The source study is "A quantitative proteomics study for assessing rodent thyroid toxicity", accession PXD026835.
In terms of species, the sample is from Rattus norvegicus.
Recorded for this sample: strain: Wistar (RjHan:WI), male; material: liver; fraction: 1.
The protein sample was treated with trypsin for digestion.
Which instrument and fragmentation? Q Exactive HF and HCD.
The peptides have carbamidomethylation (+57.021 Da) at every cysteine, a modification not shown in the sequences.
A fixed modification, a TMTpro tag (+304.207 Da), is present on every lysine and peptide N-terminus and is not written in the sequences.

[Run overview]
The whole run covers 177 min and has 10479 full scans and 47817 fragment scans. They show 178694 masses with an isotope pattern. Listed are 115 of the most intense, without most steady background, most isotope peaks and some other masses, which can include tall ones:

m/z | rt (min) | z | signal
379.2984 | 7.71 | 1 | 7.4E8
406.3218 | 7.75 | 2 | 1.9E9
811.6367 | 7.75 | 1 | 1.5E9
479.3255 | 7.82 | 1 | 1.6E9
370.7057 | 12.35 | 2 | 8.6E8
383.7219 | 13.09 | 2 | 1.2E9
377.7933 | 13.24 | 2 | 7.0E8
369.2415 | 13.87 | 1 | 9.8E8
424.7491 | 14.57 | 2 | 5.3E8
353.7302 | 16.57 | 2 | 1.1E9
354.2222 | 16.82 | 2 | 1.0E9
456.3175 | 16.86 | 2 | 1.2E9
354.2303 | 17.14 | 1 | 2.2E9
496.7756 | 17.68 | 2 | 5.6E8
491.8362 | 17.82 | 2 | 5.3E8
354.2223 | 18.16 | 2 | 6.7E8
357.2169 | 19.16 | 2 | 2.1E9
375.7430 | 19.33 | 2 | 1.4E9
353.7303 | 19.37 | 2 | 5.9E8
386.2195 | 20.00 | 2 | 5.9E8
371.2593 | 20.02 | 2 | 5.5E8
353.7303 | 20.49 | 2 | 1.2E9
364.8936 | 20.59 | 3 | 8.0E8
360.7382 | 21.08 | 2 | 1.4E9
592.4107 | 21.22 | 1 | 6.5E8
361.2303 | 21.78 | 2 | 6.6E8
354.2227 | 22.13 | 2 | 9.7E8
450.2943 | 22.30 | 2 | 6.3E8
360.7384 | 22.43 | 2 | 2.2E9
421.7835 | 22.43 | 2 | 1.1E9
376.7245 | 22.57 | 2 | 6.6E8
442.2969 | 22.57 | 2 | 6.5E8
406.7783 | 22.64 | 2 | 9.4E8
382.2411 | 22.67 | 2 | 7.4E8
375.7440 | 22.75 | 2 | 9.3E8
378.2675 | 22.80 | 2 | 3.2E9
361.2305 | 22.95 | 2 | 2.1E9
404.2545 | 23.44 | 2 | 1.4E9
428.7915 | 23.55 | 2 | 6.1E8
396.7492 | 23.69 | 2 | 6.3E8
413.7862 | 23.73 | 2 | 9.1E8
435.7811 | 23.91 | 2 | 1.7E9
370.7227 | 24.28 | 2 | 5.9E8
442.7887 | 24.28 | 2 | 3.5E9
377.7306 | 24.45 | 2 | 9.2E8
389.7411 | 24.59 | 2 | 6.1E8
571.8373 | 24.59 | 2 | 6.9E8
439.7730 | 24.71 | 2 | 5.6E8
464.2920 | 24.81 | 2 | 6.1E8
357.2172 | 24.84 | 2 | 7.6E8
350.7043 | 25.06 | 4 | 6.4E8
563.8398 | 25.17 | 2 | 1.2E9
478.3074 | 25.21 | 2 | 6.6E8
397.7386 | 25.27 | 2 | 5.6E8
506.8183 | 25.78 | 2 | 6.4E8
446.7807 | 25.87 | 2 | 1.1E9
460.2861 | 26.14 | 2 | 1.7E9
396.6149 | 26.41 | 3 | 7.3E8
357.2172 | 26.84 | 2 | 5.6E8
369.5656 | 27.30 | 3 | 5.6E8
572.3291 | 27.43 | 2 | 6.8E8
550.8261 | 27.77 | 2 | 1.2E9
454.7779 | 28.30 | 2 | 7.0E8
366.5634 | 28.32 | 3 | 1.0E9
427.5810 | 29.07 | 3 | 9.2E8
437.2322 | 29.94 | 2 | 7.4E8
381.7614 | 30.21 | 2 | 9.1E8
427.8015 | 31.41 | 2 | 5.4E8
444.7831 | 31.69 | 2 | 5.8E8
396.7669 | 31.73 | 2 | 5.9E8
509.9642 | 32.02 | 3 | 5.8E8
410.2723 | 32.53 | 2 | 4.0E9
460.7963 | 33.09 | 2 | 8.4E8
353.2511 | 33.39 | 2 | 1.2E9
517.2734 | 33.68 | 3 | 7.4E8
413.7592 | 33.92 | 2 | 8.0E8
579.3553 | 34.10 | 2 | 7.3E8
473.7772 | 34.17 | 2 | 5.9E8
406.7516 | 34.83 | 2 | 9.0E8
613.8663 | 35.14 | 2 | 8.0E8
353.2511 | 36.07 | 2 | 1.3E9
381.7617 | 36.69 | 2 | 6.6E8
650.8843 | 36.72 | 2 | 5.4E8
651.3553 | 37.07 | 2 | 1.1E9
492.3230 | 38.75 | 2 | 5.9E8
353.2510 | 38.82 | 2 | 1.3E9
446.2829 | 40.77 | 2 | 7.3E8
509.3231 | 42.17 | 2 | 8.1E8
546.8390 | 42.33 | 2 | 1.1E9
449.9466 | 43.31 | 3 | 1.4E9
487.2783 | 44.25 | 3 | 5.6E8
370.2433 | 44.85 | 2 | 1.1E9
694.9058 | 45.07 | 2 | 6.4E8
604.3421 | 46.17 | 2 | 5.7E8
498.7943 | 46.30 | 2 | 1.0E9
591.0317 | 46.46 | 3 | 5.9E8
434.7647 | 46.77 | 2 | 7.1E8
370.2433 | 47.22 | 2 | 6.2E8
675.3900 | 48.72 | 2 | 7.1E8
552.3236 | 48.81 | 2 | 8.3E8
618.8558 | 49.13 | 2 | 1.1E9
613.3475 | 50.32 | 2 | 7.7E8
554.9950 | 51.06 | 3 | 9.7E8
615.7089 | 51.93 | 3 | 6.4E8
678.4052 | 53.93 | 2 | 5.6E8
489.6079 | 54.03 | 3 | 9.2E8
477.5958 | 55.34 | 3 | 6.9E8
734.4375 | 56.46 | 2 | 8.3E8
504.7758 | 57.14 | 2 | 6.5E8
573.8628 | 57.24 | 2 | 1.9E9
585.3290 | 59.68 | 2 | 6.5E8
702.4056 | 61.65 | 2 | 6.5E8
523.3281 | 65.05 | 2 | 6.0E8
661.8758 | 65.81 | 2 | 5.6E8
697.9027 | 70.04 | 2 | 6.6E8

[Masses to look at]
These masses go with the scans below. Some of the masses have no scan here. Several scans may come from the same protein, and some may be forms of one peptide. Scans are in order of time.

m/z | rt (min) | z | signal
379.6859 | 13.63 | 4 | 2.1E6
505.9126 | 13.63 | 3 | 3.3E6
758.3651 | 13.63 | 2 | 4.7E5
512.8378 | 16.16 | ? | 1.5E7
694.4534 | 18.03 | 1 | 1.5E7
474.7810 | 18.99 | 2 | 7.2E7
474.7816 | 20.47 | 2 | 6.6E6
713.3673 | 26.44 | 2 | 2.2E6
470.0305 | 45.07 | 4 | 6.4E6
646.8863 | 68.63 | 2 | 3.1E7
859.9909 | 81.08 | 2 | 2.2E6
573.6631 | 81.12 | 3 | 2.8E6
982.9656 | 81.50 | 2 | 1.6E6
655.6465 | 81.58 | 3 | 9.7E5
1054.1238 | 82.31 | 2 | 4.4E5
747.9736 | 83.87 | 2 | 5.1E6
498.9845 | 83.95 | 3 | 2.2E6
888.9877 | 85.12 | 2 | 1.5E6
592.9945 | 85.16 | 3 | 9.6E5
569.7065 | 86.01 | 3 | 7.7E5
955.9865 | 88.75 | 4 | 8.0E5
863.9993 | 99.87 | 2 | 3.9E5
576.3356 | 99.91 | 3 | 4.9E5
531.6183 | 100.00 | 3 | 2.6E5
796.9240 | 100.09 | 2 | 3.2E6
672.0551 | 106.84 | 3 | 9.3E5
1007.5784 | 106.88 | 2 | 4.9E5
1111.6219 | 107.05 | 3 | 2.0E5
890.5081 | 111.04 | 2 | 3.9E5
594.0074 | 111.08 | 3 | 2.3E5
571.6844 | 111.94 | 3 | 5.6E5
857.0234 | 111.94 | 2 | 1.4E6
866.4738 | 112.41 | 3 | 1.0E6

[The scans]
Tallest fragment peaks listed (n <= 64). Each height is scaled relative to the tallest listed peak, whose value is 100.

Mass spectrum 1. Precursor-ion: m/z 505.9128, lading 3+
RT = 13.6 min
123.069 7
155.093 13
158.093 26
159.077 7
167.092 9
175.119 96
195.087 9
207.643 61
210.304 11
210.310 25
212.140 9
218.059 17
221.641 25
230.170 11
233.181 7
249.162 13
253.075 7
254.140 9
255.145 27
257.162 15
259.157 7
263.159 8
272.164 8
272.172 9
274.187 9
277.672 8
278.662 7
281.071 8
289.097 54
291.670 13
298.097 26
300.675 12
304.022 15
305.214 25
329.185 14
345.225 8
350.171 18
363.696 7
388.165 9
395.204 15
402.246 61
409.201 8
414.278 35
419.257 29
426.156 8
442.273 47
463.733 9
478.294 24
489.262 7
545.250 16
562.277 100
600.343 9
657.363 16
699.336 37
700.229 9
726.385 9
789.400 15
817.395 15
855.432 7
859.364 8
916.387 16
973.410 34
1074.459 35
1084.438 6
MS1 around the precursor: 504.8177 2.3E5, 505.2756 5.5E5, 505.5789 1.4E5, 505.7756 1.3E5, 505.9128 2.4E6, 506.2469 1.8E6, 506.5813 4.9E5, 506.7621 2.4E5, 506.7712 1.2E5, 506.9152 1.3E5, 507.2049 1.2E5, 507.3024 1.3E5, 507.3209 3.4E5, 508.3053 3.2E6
What each peak is: 158.093 y1-NH3; 159.077 TG internal; 175.119 y1; 218.059 GC internal; 221.641 b1++; 257.162 y2-NH3; 263.159 b2-H2O++; 272.164 b2++; 274.187 y2; 289.097 CGA internal; 291.670 b3-H2O++; 298.097 CH internal; 300.675 b3++; 305.214 whole tag; 329.185 b4++; 345.225 y3; 350.171 y6++; 388.165 CGAV internal; 402.246 y4; 409.201 b5++; 414.278 a1; 426.156 HCGA internal; 442.273 b1; 545.250 y5-NH3; 562.277 y5; 600.343 b3; 657.363 b4; 699.336 y6; 789.400 a5; 817.395 b5; 859.364 y7; 916.387 y8; 973.410 y9; 1074.459 y10
Peptide: HTGGCHCGAVR
Conf.: firm, 99%
Other possibilities: none found

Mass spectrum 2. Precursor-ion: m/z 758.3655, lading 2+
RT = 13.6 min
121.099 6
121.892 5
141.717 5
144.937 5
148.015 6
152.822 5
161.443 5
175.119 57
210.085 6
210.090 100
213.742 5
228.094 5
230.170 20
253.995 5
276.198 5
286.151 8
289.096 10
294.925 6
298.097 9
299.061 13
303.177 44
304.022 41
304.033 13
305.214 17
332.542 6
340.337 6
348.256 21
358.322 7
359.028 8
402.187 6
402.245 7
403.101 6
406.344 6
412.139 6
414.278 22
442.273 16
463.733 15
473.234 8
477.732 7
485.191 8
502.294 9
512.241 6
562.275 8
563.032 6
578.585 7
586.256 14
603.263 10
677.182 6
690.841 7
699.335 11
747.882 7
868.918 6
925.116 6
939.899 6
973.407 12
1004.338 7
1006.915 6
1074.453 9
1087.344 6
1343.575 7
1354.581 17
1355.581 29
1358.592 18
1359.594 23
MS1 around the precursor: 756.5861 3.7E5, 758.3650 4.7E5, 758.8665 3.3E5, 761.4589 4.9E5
Same neutral mass as scan 1, in a different charge state and at about the same time. Recurring here: scan 1's b1, y1, y4, y5, y6, y9 and y10.
What each peak is: 175.119 y1; 289.096 CGA internal; 305.214 whole tag; 402.245 y4; 412.139 GGCH internal; 414.278 a1; 442.273 b1; 477.732 b6++; 562.275 y5; 586.256 b8++; 699.335 y6; 973.407 y9; 1074.453 y10
Peptide: HTGGCHCGAVR
Conf.: firm, 99%
Other possibilities: none found

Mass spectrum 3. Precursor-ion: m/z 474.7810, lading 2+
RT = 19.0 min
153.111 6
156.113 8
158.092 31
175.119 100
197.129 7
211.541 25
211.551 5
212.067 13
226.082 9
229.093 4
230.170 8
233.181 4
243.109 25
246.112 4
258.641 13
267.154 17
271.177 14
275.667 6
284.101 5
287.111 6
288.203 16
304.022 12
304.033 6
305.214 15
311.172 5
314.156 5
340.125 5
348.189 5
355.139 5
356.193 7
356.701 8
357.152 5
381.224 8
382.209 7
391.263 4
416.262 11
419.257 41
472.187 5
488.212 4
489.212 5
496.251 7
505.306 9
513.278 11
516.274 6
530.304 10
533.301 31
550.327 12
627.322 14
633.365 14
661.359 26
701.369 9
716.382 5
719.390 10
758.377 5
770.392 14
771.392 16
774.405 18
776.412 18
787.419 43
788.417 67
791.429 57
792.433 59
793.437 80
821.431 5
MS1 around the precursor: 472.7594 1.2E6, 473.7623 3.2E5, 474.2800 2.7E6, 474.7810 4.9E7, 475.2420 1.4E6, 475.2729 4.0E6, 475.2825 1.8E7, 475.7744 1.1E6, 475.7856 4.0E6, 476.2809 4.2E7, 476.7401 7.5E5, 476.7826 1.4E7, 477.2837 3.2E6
What each peak is: 158.092 y1-NH3; 175.119 y1; 243.109 GGQ internal; 271.177 y2-NH3; 288.203 y2; 305.214 whole tag; 356.193 GGQI internal; 391.263 a2; 416.262 y3; 419.257 b2; 505.306 a4; 513.278 y5-NH3; 530.304 y5; 533.301 b4; 633.365 a5; 661.359 b5
Peptide: GGGGQIR
Conf.: tentative, 40%
Other possibilities: none found

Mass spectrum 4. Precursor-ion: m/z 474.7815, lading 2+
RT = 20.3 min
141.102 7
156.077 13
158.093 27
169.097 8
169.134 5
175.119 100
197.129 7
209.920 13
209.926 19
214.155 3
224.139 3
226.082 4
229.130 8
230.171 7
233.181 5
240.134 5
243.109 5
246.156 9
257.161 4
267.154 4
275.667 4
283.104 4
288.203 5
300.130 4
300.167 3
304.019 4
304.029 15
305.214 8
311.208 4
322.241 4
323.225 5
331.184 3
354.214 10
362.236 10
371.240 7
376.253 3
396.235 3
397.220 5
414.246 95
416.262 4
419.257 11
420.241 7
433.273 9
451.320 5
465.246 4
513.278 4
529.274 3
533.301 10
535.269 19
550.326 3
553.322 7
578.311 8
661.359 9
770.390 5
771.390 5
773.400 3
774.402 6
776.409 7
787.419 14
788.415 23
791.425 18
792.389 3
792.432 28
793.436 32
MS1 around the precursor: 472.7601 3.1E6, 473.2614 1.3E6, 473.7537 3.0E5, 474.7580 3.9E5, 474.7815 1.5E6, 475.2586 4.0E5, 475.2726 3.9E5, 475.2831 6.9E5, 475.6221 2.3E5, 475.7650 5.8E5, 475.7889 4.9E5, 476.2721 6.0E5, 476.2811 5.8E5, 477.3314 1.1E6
What each peak is: 158.093 y1-NH3; 175.119 y1; 243.109 GGQ internal; 288.203 y2; 300.130 GGGQ internal; 305.214 whole tag; 362.236 b1; 416.262 y3; 419.257 b2; 513.278 y5-NH3; 533.301 b4; 661.359 b5
Peptide: GGGGQIR
Conf.: tentative, 40%
Other possibilities: none found

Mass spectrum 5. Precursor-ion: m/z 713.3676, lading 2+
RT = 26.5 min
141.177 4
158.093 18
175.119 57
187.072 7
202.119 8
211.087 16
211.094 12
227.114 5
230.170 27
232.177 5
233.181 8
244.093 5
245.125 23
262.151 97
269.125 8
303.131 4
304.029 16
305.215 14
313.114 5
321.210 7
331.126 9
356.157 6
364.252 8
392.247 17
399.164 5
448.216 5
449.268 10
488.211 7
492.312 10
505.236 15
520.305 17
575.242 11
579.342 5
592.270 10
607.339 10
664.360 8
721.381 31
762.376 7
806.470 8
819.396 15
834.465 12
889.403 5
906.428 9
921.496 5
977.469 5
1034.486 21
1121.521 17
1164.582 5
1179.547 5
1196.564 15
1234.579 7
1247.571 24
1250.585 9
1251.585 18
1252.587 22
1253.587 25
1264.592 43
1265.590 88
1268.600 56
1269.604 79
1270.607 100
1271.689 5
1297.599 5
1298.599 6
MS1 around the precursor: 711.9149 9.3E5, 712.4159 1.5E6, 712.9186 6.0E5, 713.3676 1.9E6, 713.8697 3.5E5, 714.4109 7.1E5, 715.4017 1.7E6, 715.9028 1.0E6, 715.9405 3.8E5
What each peak is: 158.093 y1-NH3; 175.119 y1; 244.093 GGE internal; 245.125 y2-NH3; 262.151 y2; 305.215 whole tag; 331.126 SGGE internal; 364.252 a1; 392.247 b1; 448.216 y4; 449.268 b2; 488.211 y5-NH3; 492.312 a3; 505.236 y5; 520.305 b3; 575.242 y6-NH3; 579.342 a4; 592.270 y6; 607.339 b4; 664.360 b5; 721.381 b6; 762.376 y8; 806.470 a7; 819.396 y9; 834.465 b7; 889.403 y10-NH3; 906.428 y10; 921.496 b8; 977.469 y11; 1034.486 y12; 1164.582 b11
Peptide: SGASGGLSGGESR
Conf.: firm, 99%
Other possibilities: none found

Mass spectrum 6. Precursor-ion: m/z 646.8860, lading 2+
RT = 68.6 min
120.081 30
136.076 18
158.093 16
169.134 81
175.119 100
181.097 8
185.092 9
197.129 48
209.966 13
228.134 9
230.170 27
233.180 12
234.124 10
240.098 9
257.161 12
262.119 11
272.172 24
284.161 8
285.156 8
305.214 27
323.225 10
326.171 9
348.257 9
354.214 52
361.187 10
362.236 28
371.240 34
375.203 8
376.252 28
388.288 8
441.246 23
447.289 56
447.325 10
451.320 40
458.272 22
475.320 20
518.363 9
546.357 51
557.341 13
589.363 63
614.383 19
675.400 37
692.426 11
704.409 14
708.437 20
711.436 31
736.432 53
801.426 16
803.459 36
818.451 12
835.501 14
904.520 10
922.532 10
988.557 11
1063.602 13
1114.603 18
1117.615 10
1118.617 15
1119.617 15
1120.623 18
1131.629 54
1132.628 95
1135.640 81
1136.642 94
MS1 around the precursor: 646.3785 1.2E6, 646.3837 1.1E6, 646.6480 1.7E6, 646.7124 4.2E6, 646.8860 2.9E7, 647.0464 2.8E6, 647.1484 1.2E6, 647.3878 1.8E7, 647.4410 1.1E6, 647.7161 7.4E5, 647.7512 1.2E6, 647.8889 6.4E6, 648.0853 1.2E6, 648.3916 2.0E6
What each peak is: 120.081 immonium F; 158.093 y1-NH3; 175.119 y1; 257.161 y2-NH3; 284.161 VSP internal; 305.214 whole tag; 354.214 y3-NH3; 361.187 NFV internal; 362.236 b1; 371.240 y3; 375.203 INF internal; 441.246 y4-NH3; 447.325 a2; 458.272 y4; 475.320 b2; 557.341 y5; 589.363 b3; 704.409 y6; 708.437 a4; 736.432 b4; 801.426 y7-NH3; 818.451 y7; 835.501 b5; 904.520 b6-H2O; 922.532 b6
Peptide: GINFVSPVR
Conf.: firm, 99%
Other possibilities: none found

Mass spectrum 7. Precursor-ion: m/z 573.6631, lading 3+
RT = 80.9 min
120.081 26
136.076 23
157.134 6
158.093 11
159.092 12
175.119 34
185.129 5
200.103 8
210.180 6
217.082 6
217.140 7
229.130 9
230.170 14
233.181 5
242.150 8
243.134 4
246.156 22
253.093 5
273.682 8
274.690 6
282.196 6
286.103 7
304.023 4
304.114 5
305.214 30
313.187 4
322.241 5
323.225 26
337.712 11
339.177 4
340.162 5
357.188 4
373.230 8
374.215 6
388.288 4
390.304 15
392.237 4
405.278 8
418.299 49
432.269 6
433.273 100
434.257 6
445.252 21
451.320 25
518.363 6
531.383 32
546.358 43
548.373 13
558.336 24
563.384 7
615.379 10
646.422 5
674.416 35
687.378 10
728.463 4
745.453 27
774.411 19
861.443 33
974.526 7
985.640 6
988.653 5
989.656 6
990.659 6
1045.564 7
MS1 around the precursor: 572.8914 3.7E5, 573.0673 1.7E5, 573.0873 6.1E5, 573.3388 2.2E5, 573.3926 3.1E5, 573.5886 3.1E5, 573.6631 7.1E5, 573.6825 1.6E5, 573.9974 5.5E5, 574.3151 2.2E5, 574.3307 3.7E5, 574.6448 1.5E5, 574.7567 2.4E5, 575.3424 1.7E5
What each peak is: 157.134 AL-CO internal; 158.093 y1-NH3; 175.119 y1; 185.129 AL internal; 200.103 QA internal; 217.082 SE internal; 229.130 y2-NH3; 242.150 LQ internal; 243.134 EL internal; 246.156 y2; 286.103 SSE-H2O internal; 304.114 SSE internal; 305.214 whole tag; 313.187 LQA internal; 357.188 y3-NH3; 374.215 y3; 405.278 a1; 433.273 b1; 445.252 y4; 518.363 a2; 546.358 b2; 558.336 y5; 646.422 a3; 674.416 b3; 687.378 y6; 745.453 b4; 774.411 y7; 861.443 y8; 974.526 y9; 1045.564 y10
Peptide: QLQALSSELAQAR
Conf.: firm, 99%
Other possibilities: none found

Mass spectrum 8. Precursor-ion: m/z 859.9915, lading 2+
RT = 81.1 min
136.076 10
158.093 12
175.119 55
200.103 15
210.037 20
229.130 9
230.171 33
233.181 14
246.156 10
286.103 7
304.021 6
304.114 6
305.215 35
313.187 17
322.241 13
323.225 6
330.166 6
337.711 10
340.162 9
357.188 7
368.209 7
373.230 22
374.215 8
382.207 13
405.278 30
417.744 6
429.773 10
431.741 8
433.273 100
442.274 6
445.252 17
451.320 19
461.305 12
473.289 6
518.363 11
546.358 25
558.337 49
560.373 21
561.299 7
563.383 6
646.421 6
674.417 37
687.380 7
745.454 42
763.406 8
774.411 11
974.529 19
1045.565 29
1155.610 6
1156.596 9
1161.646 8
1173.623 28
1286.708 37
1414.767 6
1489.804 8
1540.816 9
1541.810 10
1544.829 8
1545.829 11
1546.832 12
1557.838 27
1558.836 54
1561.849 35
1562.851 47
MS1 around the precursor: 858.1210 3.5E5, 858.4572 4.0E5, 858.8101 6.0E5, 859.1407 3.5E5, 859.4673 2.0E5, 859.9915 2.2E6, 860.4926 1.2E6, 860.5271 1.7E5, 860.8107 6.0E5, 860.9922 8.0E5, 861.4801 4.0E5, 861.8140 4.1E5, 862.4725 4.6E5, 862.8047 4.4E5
The same neutral mass as scan 7, at another charge and at about the same time. The peaks in common include that scan's y2, y3, y4, y5, y6, y7, y9 and y10.
What each peak is: 158.093 y1-NH3; 175.119 y1; 200.103 QA internal; 229.130 y2-NH3; 246.156 y2; 286.103 SSE-H2O internal; 304.114 SSE internal; 305.215 whole tag; 313.187 LQA internal; 330.166 SEL internal; 357.188 y3-NH3; 374.215 y3; 405.278 a1; 433.273 b1; 445.252 y4; 518.363 a2; 546.358 b2; 558.337 y5; 646.421 a3; 674.417 b3; 687.380 y6; 745.454 b4; 774.411 y7; 974.529 y9; 1045.565 y10; 1155.610 y11-H2O; 1156.596 y11-NH3; 1161.646 b8; 1173.623 y11; 1286.708 y12
Peptide: QLQALSSELAQAR
Conf.: firm, 99%
Other possibilities: none found

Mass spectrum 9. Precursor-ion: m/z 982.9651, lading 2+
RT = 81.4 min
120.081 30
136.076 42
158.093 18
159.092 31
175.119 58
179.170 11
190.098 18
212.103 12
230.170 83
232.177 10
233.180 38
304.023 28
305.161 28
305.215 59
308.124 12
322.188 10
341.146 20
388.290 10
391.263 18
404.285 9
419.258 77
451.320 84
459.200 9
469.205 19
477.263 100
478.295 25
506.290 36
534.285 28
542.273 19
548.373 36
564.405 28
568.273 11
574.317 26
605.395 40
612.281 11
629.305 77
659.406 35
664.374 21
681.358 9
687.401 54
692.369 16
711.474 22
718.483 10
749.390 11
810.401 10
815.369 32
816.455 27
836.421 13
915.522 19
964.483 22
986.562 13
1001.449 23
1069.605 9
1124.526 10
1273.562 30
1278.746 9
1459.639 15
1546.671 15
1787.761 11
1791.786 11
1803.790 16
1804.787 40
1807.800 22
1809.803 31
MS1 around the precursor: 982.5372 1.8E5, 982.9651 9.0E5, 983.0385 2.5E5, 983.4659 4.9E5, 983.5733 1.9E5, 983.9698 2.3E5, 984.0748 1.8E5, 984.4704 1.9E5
What each peak is: 120.081 immonium F; 136.076 immonium Y; 158.093 y1-NH3; 159.092 immonium W; 175.119 y1; 305.161 y2-NH3; 305.215 whole tag; 308.124 SGY internal; 322.188 y2; 391.263 a1; 419.258 b1; 459.200 WGSQ internal; 478.295 a2; 506.290 b2; 542.273 y4; 612.281 y5-NH3; 629.305 y5; 664.374 a3; 692.369 b3; 749.390 b4; 815.369 y7; 836.421 b5; 964.483 b6; 1001.449 y8; 1273.562 y11; 1459.639 y12; 1546.671 y13
Peptide: NSWGSQWGESGYFR
Conf.: firm, 99%
Other possibilities: none found
Probably mixed in: GDPIPNEQVFIK, charge 2, m/z 983.07; its peaks: 451.320 y1; 477.263 b2; 564.405 y2; 574.317 b3; 687.401 b4; 711.474 y3; 1278.746 y8

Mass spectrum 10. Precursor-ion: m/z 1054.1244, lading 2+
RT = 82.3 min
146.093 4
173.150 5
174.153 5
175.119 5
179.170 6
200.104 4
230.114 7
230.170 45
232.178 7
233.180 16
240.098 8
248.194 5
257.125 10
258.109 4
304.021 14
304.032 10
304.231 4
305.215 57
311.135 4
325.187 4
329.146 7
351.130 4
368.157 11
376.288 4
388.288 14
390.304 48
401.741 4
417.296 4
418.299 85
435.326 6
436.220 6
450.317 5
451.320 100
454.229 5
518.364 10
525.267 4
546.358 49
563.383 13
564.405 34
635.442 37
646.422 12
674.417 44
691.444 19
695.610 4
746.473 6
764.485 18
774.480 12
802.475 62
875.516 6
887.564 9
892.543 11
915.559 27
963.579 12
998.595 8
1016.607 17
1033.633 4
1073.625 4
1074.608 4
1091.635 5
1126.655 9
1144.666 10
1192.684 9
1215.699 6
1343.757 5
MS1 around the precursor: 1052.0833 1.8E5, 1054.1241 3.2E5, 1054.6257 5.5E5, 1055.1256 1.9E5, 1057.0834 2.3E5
What each peak is: 200.104 QA internal; 230.114 TQ internal; 240.098 QE-H2O internal; 257.125 QQ internal; 258.109 QE internal; 305.215 whole tag; 311.135 AQE-H2O internal; 329.146 AQE internal; 390.304 a1; 418.299 b1; 451.320 y1; 518.364 a2; 546.358 b2; 564.405 y2; 635.442 y3; 646.422 a3; 674.417 b3; 746.473 y4-H2O; 764.485 y4; 774.480 a4; 802.475 b4; 875.516 y5-NH3; 887.564 a5; 892.543 y5; 915.559 b5; 963.579 y6; 998.595 b6-H2O; 1016.607 b6; 1073.625 y7-H2O; 1074.608 y7-NH3; 1091.635 y7; 1126.655 b7-H2O; 1144.666 b7; 1192.684 y8; 1215.699 b8; 1343.757 b9
Peptide: LQQQLTQAQEALK
Conf.: firm, 99%
Other possibilities: none found

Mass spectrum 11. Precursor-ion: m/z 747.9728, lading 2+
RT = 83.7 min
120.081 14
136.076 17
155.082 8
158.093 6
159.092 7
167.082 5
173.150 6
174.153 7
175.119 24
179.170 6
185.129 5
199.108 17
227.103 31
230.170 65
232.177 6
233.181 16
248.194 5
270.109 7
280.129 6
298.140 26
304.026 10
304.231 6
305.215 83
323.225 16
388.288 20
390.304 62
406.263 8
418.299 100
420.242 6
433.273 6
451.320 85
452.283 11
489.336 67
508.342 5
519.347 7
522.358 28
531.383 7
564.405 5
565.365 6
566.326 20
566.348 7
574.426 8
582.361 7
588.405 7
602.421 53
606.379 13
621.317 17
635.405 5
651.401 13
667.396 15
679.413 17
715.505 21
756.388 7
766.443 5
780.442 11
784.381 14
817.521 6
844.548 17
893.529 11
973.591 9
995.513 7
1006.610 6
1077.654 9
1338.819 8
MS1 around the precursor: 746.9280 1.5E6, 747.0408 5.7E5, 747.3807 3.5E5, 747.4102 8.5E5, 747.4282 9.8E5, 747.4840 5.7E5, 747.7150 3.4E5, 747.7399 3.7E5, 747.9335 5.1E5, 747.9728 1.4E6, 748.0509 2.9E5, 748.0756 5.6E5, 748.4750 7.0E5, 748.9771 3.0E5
What each peak is: 185.129 AL internal; 305.215 whole tag; 390.304 a1; 418.299 b1; 451.320 y1; 489.336 b2; 522.358 y2; 574.426 a3; 602.421 b3; 651.401 y3; 715.505 b4; 780.442 y4; 844.548 b5; 893.529 y5; 973.591 b6; 1006.610 y6; 1077.654 y7
Peptide: IALLEEAK
Conf.: firm, 99%
Other possibilities: none found

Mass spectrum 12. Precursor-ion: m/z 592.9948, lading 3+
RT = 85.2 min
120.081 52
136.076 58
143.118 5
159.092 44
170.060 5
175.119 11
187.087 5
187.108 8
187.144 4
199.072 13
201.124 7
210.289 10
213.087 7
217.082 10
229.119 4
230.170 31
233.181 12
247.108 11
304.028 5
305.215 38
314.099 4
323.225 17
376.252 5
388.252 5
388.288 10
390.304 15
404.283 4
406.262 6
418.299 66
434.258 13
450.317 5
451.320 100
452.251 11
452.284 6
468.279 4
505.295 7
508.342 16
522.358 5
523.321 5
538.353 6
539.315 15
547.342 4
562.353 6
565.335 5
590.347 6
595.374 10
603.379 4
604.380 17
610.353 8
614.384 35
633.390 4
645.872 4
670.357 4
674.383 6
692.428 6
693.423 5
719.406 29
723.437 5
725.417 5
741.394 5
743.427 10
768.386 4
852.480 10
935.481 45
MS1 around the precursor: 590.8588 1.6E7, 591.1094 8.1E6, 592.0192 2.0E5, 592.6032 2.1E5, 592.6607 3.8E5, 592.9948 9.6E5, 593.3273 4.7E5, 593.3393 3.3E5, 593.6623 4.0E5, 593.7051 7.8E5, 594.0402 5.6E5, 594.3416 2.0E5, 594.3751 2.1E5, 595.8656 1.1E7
What each peak is: 136.076 immonium Y; 159.092 immonium W; 199.072 DT-H2O internal; 201.124 VE-CO internal; 217.082 DT internal; 229.119 VE internal; 305.215 whole tag; 390.304 a1; 418.299 b1; 451.320 y1; 604.380 b2; 614.384 y2; 719.406 b3; 725.417 y3-H2O; 743.427 y3; 935.481 b5
Peptide: LWDTDVEYK
Conf.: firm, 99%
Other possibilities: none found

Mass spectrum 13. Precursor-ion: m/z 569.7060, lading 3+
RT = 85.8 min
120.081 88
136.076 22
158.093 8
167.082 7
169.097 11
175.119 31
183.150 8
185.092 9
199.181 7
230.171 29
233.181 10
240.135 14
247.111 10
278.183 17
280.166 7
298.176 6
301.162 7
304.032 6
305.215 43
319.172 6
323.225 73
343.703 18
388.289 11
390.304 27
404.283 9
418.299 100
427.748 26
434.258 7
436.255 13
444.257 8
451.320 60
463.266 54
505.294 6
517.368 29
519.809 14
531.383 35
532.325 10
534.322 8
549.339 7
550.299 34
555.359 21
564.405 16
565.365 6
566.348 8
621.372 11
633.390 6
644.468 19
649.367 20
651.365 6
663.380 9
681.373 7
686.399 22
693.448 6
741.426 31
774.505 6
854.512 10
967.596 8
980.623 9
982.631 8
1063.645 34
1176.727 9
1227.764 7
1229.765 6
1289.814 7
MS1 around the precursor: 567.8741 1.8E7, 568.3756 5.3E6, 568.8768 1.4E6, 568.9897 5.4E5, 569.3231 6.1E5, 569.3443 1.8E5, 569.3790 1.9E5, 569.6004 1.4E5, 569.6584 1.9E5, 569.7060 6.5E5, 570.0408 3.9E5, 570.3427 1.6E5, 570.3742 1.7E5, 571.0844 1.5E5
What each peak is: 305.215 whole tag; 390.304 a1; 418.299 b1; 451.320 y1; 531.383 b2; 532.325 y6++; 564.405 y2; 644.468 b3; 693.448 y3; 1176.727 y7; 1289.814 y8
Peptide: LLLLEQELK
Conf.: tentative, 45%
Other possibilities: none found

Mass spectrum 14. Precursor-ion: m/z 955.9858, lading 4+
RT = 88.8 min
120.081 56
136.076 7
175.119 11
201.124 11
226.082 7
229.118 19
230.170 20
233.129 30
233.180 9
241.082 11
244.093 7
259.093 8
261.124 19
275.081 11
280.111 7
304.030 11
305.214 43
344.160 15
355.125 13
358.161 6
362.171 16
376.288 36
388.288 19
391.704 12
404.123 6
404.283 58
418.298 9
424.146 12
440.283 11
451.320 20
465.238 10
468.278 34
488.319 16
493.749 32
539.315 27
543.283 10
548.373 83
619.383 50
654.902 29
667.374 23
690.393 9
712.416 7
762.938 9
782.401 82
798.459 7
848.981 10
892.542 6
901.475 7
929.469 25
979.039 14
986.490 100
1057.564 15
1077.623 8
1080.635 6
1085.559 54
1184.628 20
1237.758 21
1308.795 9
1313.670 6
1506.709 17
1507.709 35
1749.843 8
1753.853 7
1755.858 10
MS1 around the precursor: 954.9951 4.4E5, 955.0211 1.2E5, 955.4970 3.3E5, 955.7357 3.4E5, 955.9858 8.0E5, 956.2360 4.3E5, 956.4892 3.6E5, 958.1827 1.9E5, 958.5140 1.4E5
What each peak is: 120.081 immonium F; 136.076 immonium Y; 201.124 VE-CO internal; 229.118 VE internal; 233.129 PY-CO internal; 241.082 EE-H2O internal; 244.093 QD internal; 259.093 EE internal; 261.124 PY internal; 275.081 NC internal; 305.214 whole tag; 344.160 PYT-H2O internal; 358.161 VEE internal; 362.171 PYT internal; 404.123 ENC internal; 440.283 a1; 451.320 y1; 468.278 b1; 539.315 b2; 548.373 y2; 619.383 y5++; 654.902 y6++; 667.374 b3; 690.393 PCK internal; 712.416 y7++; 762.938 y8++; 782.401 b4; 798.459 y9++; 848.981 y10++; 901.475 a5; 929.469 b5; 979.039 y12++; 986.490 b6; 1057.564 a7; 1085.559 b7; 1184.628 b8; 1237.758 y5; 1308.795 y6; 1313.670 b9
Peptide: YAQDFGVVEENCFPYTATDAPCKPK at M+1
Conf.: firm, 98%
Other possibilities: none found

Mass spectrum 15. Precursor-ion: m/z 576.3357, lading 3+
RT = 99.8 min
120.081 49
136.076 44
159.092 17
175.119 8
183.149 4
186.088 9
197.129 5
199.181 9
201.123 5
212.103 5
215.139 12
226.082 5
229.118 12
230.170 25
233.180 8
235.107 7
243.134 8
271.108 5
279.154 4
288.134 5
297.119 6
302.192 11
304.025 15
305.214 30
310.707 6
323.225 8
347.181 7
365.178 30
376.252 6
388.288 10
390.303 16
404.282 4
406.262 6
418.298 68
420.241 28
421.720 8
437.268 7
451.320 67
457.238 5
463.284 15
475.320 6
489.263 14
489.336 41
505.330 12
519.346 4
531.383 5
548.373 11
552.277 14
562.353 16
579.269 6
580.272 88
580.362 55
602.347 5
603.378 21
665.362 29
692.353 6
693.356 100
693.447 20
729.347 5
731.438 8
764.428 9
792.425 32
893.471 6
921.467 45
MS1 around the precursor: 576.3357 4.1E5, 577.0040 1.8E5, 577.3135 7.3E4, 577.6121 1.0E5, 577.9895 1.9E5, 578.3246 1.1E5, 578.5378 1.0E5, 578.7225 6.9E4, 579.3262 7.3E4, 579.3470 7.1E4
What each peak is: 201.123 VE-CO internal; 215.139 EL-CO internal; 229.118 VE internal; 243.134 EL internal; 305.214 whole tag; 420.241 b1; 451.320 y1; 552.277 a2; 562.353 y2-H2O; 580.272 b2; 580.362 y2; 665.362 a3; 693.356 b3; 693.447 y3; 764.428 a4; 792.425 b4; 893.471 a5; 921.467 b5
Peptide: DCLVELLEK
Conf.: firm, 99%
Other possibilities: none found

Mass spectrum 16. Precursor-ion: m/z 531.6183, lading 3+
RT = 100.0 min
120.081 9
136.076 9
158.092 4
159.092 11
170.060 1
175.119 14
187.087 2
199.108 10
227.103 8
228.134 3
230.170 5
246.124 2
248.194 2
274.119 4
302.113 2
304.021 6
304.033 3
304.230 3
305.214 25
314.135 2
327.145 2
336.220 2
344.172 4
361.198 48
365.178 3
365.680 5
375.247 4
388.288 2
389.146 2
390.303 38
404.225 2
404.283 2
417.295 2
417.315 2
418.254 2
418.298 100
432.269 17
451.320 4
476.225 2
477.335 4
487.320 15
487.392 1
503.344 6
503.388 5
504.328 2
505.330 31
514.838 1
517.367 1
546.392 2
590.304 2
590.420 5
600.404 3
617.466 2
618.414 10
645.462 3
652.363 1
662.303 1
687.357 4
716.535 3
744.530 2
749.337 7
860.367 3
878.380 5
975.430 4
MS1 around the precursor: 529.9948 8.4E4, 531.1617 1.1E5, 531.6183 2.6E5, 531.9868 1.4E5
What each peak is: 158.092 y1-NH3; 159.092 immonium W; 175.119 y1; 199.108 PE-CO internal; 227.103 PE internal; 246.124 SW-CO internal; 274.119 SW internal; 302.113 WD internal; 305.214 whole tag; 314.135 PES internal; 344.172 y2-NH3; 361.198 y2; 389.146 SWD internal; 390.303 a1; 418.298 b1; 476.225 y3; 477.335 a2; 487.320 b2-H2O; 505.330 b2; 590.420 a3; 600.404 b3-H2O; 618.414 b3; 662.303 y4; 749.337 y5; 860.367 y6-H2O; 878.380 y6; 975.430 y7
Peptide: LSLPESWDWR
Conf.: firm, 99%
Other possibilities: none found

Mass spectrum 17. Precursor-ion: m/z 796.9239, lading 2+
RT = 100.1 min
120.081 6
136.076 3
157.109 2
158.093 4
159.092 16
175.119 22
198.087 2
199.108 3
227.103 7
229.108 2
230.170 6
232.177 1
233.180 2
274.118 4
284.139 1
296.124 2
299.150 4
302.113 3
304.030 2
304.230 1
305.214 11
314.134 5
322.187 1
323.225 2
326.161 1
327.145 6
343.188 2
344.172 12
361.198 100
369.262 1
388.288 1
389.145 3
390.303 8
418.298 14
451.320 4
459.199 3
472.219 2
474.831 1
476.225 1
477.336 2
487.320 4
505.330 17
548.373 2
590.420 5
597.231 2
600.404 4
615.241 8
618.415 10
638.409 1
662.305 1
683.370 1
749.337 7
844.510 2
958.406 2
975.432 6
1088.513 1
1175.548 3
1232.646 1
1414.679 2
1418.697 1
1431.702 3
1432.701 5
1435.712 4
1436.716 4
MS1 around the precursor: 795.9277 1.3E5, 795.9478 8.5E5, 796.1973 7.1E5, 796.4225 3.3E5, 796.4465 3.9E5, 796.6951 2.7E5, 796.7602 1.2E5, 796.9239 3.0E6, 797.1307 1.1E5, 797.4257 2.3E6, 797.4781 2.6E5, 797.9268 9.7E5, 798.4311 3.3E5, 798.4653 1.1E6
Same neutral mass as scan 16, at another charge and at about the same time. Recurring here: that scan's b2, b3, y1, y2, y3, y4, y5 and y7.
What each peak is: 157.109 y1-H2O; 158.093 y1-NH3; 159.092 immonium W; 175.119 y1; 199.108 PE-CO internal; 227.103 PE internal; 274.118 SW internal; 296.124 PES-H2O internal; 302.113 WD internal; 305.214 whole tag; 314.134 PES internal; 343.188 y2-H2O; 344.172 y2-NH3; 361.198 y2; 389.145 SWD internal; 390.303 a1; 418.298 b1; 459.199 y3-NH3; 476.225 y3; 477.336 a2; 487.320 b2-H2O; 505.330 b2; 590.420 a3; 600.404 b3-H2O; 615.241 PESWD internal; 618.415 b3; 662.305 y4; 749.337 y5; 844.510 b5; 958.406 y7-NH3; 975.432 y7; 1088.513 y8; 1175.548 y9; 1232.646 b8
Peptide: LSLPESWDWR
Conf.: firm, 99%
Other possibilities: none found

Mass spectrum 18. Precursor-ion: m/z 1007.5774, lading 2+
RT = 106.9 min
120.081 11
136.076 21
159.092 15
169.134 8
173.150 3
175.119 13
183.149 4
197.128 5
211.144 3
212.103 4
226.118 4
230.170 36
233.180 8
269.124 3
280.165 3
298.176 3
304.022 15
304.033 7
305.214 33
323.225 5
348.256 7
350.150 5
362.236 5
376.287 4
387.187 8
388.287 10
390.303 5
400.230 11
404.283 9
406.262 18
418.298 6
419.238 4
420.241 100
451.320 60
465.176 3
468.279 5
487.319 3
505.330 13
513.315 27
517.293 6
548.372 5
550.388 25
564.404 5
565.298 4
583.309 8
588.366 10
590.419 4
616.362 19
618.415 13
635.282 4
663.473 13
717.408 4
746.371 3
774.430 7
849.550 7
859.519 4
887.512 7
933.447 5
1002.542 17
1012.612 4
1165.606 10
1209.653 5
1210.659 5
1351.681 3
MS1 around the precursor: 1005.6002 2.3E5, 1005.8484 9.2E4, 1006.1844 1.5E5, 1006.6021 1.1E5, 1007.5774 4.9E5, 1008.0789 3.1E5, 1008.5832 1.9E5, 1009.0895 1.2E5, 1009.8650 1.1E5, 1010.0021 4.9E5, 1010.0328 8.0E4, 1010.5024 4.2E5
What each peak is: 136.076 immonium Y; 159.092 immonium W; 169.134 PV-CO internal; 197.128 PV internal; 280.165 PVT-H2O internal; 298.176 PVT internal; 305.214 whole tag; 350.150 YW internal; 387.187 TGLD internal; 420.241 b1; 451.320 y1; 465.176 DYW internal; 468.279 PVTGL internal; 517.293 b2; 550.388 y2; 583.309 PVTGLD internal; 588.366 a3; 616.362 b3; 663.473 y3; 717.408 b4; 774.430 b5; 849.550 y4; 859.519 a6; 887.512 b6; 1002.542 b7; 1012.612 y5; 1165.606 b8; 1351.681 b9
Peptide: DPVTGLDYWIVK
Conf.: firm, 99%
Other possibilities: none found

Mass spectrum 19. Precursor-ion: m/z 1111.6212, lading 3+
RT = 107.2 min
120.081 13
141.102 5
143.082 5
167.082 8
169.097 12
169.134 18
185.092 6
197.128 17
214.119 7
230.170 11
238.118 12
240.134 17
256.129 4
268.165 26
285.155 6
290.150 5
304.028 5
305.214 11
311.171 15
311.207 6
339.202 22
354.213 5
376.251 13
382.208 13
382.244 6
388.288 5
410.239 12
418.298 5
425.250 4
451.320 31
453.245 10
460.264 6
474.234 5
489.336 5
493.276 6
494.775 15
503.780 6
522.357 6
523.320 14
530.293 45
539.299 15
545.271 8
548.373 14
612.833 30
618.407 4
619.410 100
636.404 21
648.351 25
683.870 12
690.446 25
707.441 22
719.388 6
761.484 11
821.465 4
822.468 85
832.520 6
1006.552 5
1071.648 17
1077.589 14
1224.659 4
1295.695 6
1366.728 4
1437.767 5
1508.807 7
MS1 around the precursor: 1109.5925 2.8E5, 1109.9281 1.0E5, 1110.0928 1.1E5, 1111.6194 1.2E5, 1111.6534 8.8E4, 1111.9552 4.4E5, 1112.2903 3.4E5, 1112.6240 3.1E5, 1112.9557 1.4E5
What each peak is: 120.081 immonium F; 141.102 AP-CO internal; 143.082 AA internal; 167.082 PS-H2O internal; 169.097 AP internal; 169.134 PV-CO internal; 185.092 PS internal; 197.128 PV internal; 214.119 AAA internal; 238.118 PSA-H2O internal; 240.134 AAP internal; 256.129 PSA internal; 268.165 APV internal; 285.155 AAAA internal; 290.150 AFA internal; 305.214 whole tag; 311.171 AAAP internal; 339.202 AAPV internal; 376.251 b1; 382.208 PAAAA internal; 410.239 PVAAA internal; 451.320 y1; 453.245 PAAAAA internal; 474.234 PSAFA internal; 522.357 y2; 523.320 b2; 545.271 PSAFAA internal; 619.410 y3; 636.404 b3; 690.446 y4; 707.441 b4; 761.484 y5; 822.468 b5; 832.520 y6; 1006.552 b7; 1071.648 y9; 1077.589 b8; 1224.659 b9; 1295.695 b10; 1366.728 b11; 1437.767 b12; 1508.807 b13
Peptide: AFLADPSAFAAAAPVAAATTAAPAAAAAPAK
Conf.: firm, 99%
Other possibilities: none found

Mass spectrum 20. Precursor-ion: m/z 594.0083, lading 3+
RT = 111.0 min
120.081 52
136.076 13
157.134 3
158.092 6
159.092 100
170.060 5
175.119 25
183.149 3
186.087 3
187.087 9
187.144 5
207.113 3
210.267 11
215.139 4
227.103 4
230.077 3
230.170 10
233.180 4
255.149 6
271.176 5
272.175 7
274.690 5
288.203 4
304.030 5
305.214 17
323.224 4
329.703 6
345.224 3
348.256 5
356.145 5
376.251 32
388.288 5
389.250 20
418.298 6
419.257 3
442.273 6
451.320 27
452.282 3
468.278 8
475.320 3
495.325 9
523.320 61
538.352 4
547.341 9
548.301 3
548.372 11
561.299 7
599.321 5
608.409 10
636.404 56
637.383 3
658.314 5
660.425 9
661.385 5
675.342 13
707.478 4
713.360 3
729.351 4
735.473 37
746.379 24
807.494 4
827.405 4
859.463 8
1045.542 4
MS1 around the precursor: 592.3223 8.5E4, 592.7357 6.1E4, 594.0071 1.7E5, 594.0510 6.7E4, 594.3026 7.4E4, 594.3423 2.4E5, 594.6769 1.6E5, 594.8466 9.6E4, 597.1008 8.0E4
What each peak is: 120.081 immonium F; 158.092 y1-NH3; 159.092 immonium W; 175.119 y1; 186.087 AN internal; 187.144 TL-CO internal; 215.139 TL internal; 271.176 y2-NH3; 288.203 y2; 305.214 whole tag; 348.256 a1; 376.251 b1; 389.250 y3; 495.325 a2; 523.320 b2; 561.299 y5; 608.409 a3; 636.404 b3; 658.314 y6-NH3; 675.342 y6; 707.478 a4; 729.351 y7-NH3; 735.473 b4; 746.379 y7; 859.463 y8; 1045.542 y9
Peptide: AFIVWLANGDTLR
Conf.: firm, 99%
Other possibilities: none found

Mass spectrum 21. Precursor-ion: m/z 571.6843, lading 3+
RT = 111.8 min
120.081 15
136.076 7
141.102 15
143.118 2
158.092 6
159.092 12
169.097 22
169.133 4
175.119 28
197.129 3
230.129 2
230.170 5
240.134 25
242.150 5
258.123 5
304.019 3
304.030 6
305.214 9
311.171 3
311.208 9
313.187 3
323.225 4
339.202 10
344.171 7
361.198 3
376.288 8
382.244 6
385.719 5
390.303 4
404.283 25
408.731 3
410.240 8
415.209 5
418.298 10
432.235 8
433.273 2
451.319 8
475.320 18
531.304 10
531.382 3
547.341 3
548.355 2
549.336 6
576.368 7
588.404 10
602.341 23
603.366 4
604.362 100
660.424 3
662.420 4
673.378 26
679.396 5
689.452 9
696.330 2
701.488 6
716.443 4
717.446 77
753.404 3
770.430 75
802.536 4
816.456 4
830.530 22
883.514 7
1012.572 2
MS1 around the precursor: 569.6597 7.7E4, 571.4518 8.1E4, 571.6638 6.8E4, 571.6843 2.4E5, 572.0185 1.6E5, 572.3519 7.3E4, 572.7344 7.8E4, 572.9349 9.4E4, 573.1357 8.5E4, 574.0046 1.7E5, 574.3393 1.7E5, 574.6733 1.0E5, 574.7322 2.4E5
What each peak is: 141.102 PA-CO internal; 158.092 y1-NH3; 159.092 immonium W; 169.097 PA internal; 175.119 y1; 230.129 AW-CO internal; 240.134 PAA internal; 242.150 AAV internal; 258.123 AW internal; 305.214 whole tag; 313.187 AAVA internal; 339.202 PAAV internal; 344.171 y2-NH3; 361.198 y2; 376.288 a1; 385.719 y7++; 404.283 b1; 410.240 PAAVA internal; 415.209 y3-NH3; 432.235 y3; 475.320 b2; 531.304 y4; 576.368 a3; 602.341 y5; 604.362 b3; 673.378 y6; 689.452 a4; 717.446 b4; 753.404 y7-NH3; 770.430 y7; 802.536 a5; 830.530 b5; 883.514 y8
Peptide: VAELLLPAAVAWR
Conf.: firm, 99%
Other possibilities: none found

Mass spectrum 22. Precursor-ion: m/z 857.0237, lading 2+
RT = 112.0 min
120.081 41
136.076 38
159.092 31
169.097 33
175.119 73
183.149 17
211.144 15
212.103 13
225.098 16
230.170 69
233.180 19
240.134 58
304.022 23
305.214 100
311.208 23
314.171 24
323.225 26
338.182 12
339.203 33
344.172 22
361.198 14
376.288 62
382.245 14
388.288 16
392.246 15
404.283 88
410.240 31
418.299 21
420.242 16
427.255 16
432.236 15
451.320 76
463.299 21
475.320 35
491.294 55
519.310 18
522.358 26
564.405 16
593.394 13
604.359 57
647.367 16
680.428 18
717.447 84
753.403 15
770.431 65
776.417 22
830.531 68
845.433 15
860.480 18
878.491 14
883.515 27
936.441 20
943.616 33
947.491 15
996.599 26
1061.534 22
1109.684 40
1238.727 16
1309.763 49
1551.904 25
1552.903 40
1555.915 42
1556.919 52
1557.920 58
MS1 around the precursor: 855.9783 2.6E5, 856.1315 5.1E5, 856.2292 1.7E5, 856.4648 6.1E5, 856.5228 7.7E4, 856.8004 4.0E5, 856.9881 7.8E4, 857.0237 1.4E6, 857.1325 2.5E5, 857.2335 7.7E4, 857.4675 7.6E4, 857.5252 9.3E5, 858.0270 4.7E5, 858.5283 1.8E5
The same neutral mass as scan 21, in a different charge state and at about the same time. The peaks in common include that scan's b3, b4, b5, y1, y2, y3, y7 and y8.
What each peak is: 159.092 immonium W; 175.119 y1; 240.134 PAA internal; 305.214 whole tag; 314.171 AEL internal; 339.203 PAAV internal; 344.172 y2-NH3; 361.198 y2; 376.288 a1; 404.283 b1; 410.240 PAAVA internal; 427.255 AELL internal; 432.236 y3; 475.320 b2; 604.359 b3; 717.447 b4; 753.403 y7-NH3; 770.431 y7; 830.531 b5; 883.515 y8; 943.616 b6; 996.599 y9; 1109.684 y10; 1238.727 y11; 1309.763 y12
Peptide: VAELLLPAAVAWR
Conf.: firm, 99%
Other possibilities: none found

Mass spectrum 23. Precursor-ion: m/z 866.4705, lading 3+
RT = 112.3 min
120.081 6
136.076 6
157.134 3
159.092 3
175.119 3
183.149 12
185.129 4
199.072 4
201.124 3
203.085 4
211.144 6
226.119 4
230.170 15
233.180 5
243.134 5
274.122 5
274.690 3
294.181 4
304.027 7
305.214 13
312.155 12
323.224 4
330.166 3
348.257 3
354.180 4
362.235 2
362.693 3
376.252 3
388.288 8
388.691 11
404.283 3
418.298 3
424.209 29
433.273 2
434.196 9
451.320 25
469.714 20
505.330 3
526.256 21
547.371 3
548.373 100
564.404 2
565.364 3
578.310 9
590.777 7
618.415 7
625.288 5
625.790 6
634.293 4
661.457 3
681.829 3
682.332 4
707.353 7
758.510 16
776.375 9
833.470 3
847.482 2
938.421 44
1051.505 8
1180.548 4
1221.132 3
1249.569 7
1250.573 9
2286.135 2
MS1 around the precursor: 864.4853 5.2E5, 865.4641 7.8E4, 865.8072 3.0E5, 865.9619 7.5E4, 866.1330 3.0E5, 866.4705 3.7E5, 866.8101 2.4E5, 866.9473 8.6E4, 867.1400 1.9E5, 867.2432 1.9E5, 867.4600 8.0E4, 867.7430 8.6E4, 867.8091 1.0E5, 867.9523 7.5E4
What each peak is: 157.134 AI-CO internal; 183.149 IP-CO internal; 185.129 AI internal; 201.124 SI internal; 203.085 AM internal; 211.144 IP internal; 243.134 IE internal; 274.122 AMA internal; 274.690 y2++; 305.214 whole tag; 312.155 IES-H2O internal; 330.166 IES internal; 362.235 b1; 451.320 y1; 548.373 y2; 578.310 b3; 661.457 y3; 707.353 b4; 758.510 y4; 938.421 b6; 1051.505 b7; 1180.548 b8; 1249.569 b9-H2O; 1250.573 b9-H2O isotope
Peptide: GTDECAIESIAMAAIPIPK at M+2
Conf.: good, 90%
Other possibilities: none found

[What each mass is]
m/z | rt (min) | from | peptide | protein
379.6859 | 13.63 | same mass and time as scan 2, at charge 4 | HTGGCHCGAVR | Cenpv
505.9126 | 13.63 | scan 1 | HTGGCHCGAVR | Cenpv
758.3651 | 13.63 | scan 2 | HTGGCHCGAVR | Cenpv
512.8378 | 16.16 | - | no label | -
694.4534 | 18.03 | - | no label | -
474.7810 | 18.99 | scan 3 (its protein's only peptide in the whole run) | GGGGQIR (only a guess) | Helz2, if the peptide is right (rests on one peptide)
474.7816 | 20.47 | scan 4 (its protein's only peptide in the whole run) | GGGGQIR (only a guess) | Helz2, if the peptide is right (rests on one peptide)
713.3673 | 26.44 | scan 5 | SGASGGLSGGESR | Cenpv
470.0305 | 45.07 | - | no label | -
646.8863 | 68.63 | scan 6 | GINFVSPVR | Ctsc
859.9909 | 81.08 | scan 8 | QLQALSSELAQAR | Rdx
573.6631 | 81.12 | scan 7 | QLQALSSELAQAR | Rdx
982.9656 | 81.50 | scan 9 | NSWGSQWGESGYFR | Ctsc
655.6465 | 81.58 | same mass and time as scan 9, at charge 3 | NSWGSQWGESGYFR | Ctsc
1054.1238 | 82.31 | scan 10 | LQQQLTQAQEALK | Tbl2
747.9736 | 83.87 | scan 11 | IALLEEAK | Rdx
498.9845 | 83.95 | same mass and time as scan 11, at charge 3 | IALLEEAK | Rdx
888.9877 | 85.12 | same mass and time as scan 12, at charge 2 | LWDTDVEYK | Tbl2
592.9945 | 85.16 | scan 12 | LWDTDVEYK | Tbl2
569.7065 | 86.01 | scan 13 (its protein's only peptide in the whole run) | LLLLEQELK (only a guess) | Smad6, if the peptide is right (rests on one peptide)
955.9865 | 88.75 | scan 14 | YAQDFGVVEENCFPYTATDAPCKPK at M+1 | Ctsc
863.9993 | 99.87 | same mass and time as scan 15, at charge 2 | DCLVELLEK | Qng1
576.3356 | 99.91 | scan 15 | DCLVELLEK | Qng1
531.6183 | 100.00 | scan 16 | LSLPESWDWR | Ctsc
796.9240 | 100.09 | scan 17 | LSLPESWDWR | Ctsc
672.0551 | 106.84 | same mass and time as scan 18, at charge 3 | DPVTGLDYWIVK | Ctsc
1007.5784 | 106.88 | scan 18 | DPVTGLDYWIVK | Ctsc
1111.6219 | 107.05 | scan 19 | AFLADPSAFAAAAPVAAATTAAPAAAAAPAK | Rplp0
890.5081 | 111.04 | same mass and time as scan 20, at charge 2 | AFIVWLANGDTLR | Tbl2
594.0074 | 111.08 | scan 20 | AFIVWLANGDTLR | Tbl2
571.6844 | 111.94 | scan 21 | VAELLLPAAVAWR | Qng1
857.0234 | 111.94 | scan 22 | VAELLLPAAVAWR | Qng1
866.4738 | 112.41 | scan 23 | GTDECAIESIAMAAIPIPK at M+2 | Ctsc

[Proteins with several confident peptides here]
- Scans 1, 2 and 5: 2 peptides of Centromere protein V (Cenpv, D4A9A3). These scans cover residues 18-30 and 123-133 of its 250 residues.
- Scans 6, 9, 14, 16, 17, 18 and 23: 6 peptides of Dipeptidyl peptidase 1 (Ctsc, P80067). These scans cover residues 228-237, 241-249, 309-333, 414-439 and 443-461 of its 462 residues.
- Scans 7, 8 and 11: 2 peptides of Radixin (Rdx, Q5PQK5). These scans cover residues 469-476 and 568-580 of its 645 residues.
- Scans 10, 12 and 20: 3 peptides of Transducin beta-like protein 2 (Tbl2, A6J0E6). These scans cover residues 146-158, 301-309 and 423-435 of its 442 residues.
- Scans 15, 21 and 22: 2 peptides of Queuosine 5'-phosphate N-glycosylase/hydrolase (Qng1, A6KAK3). These scans cover residues 33-45 and 291-299 of its 341 residues.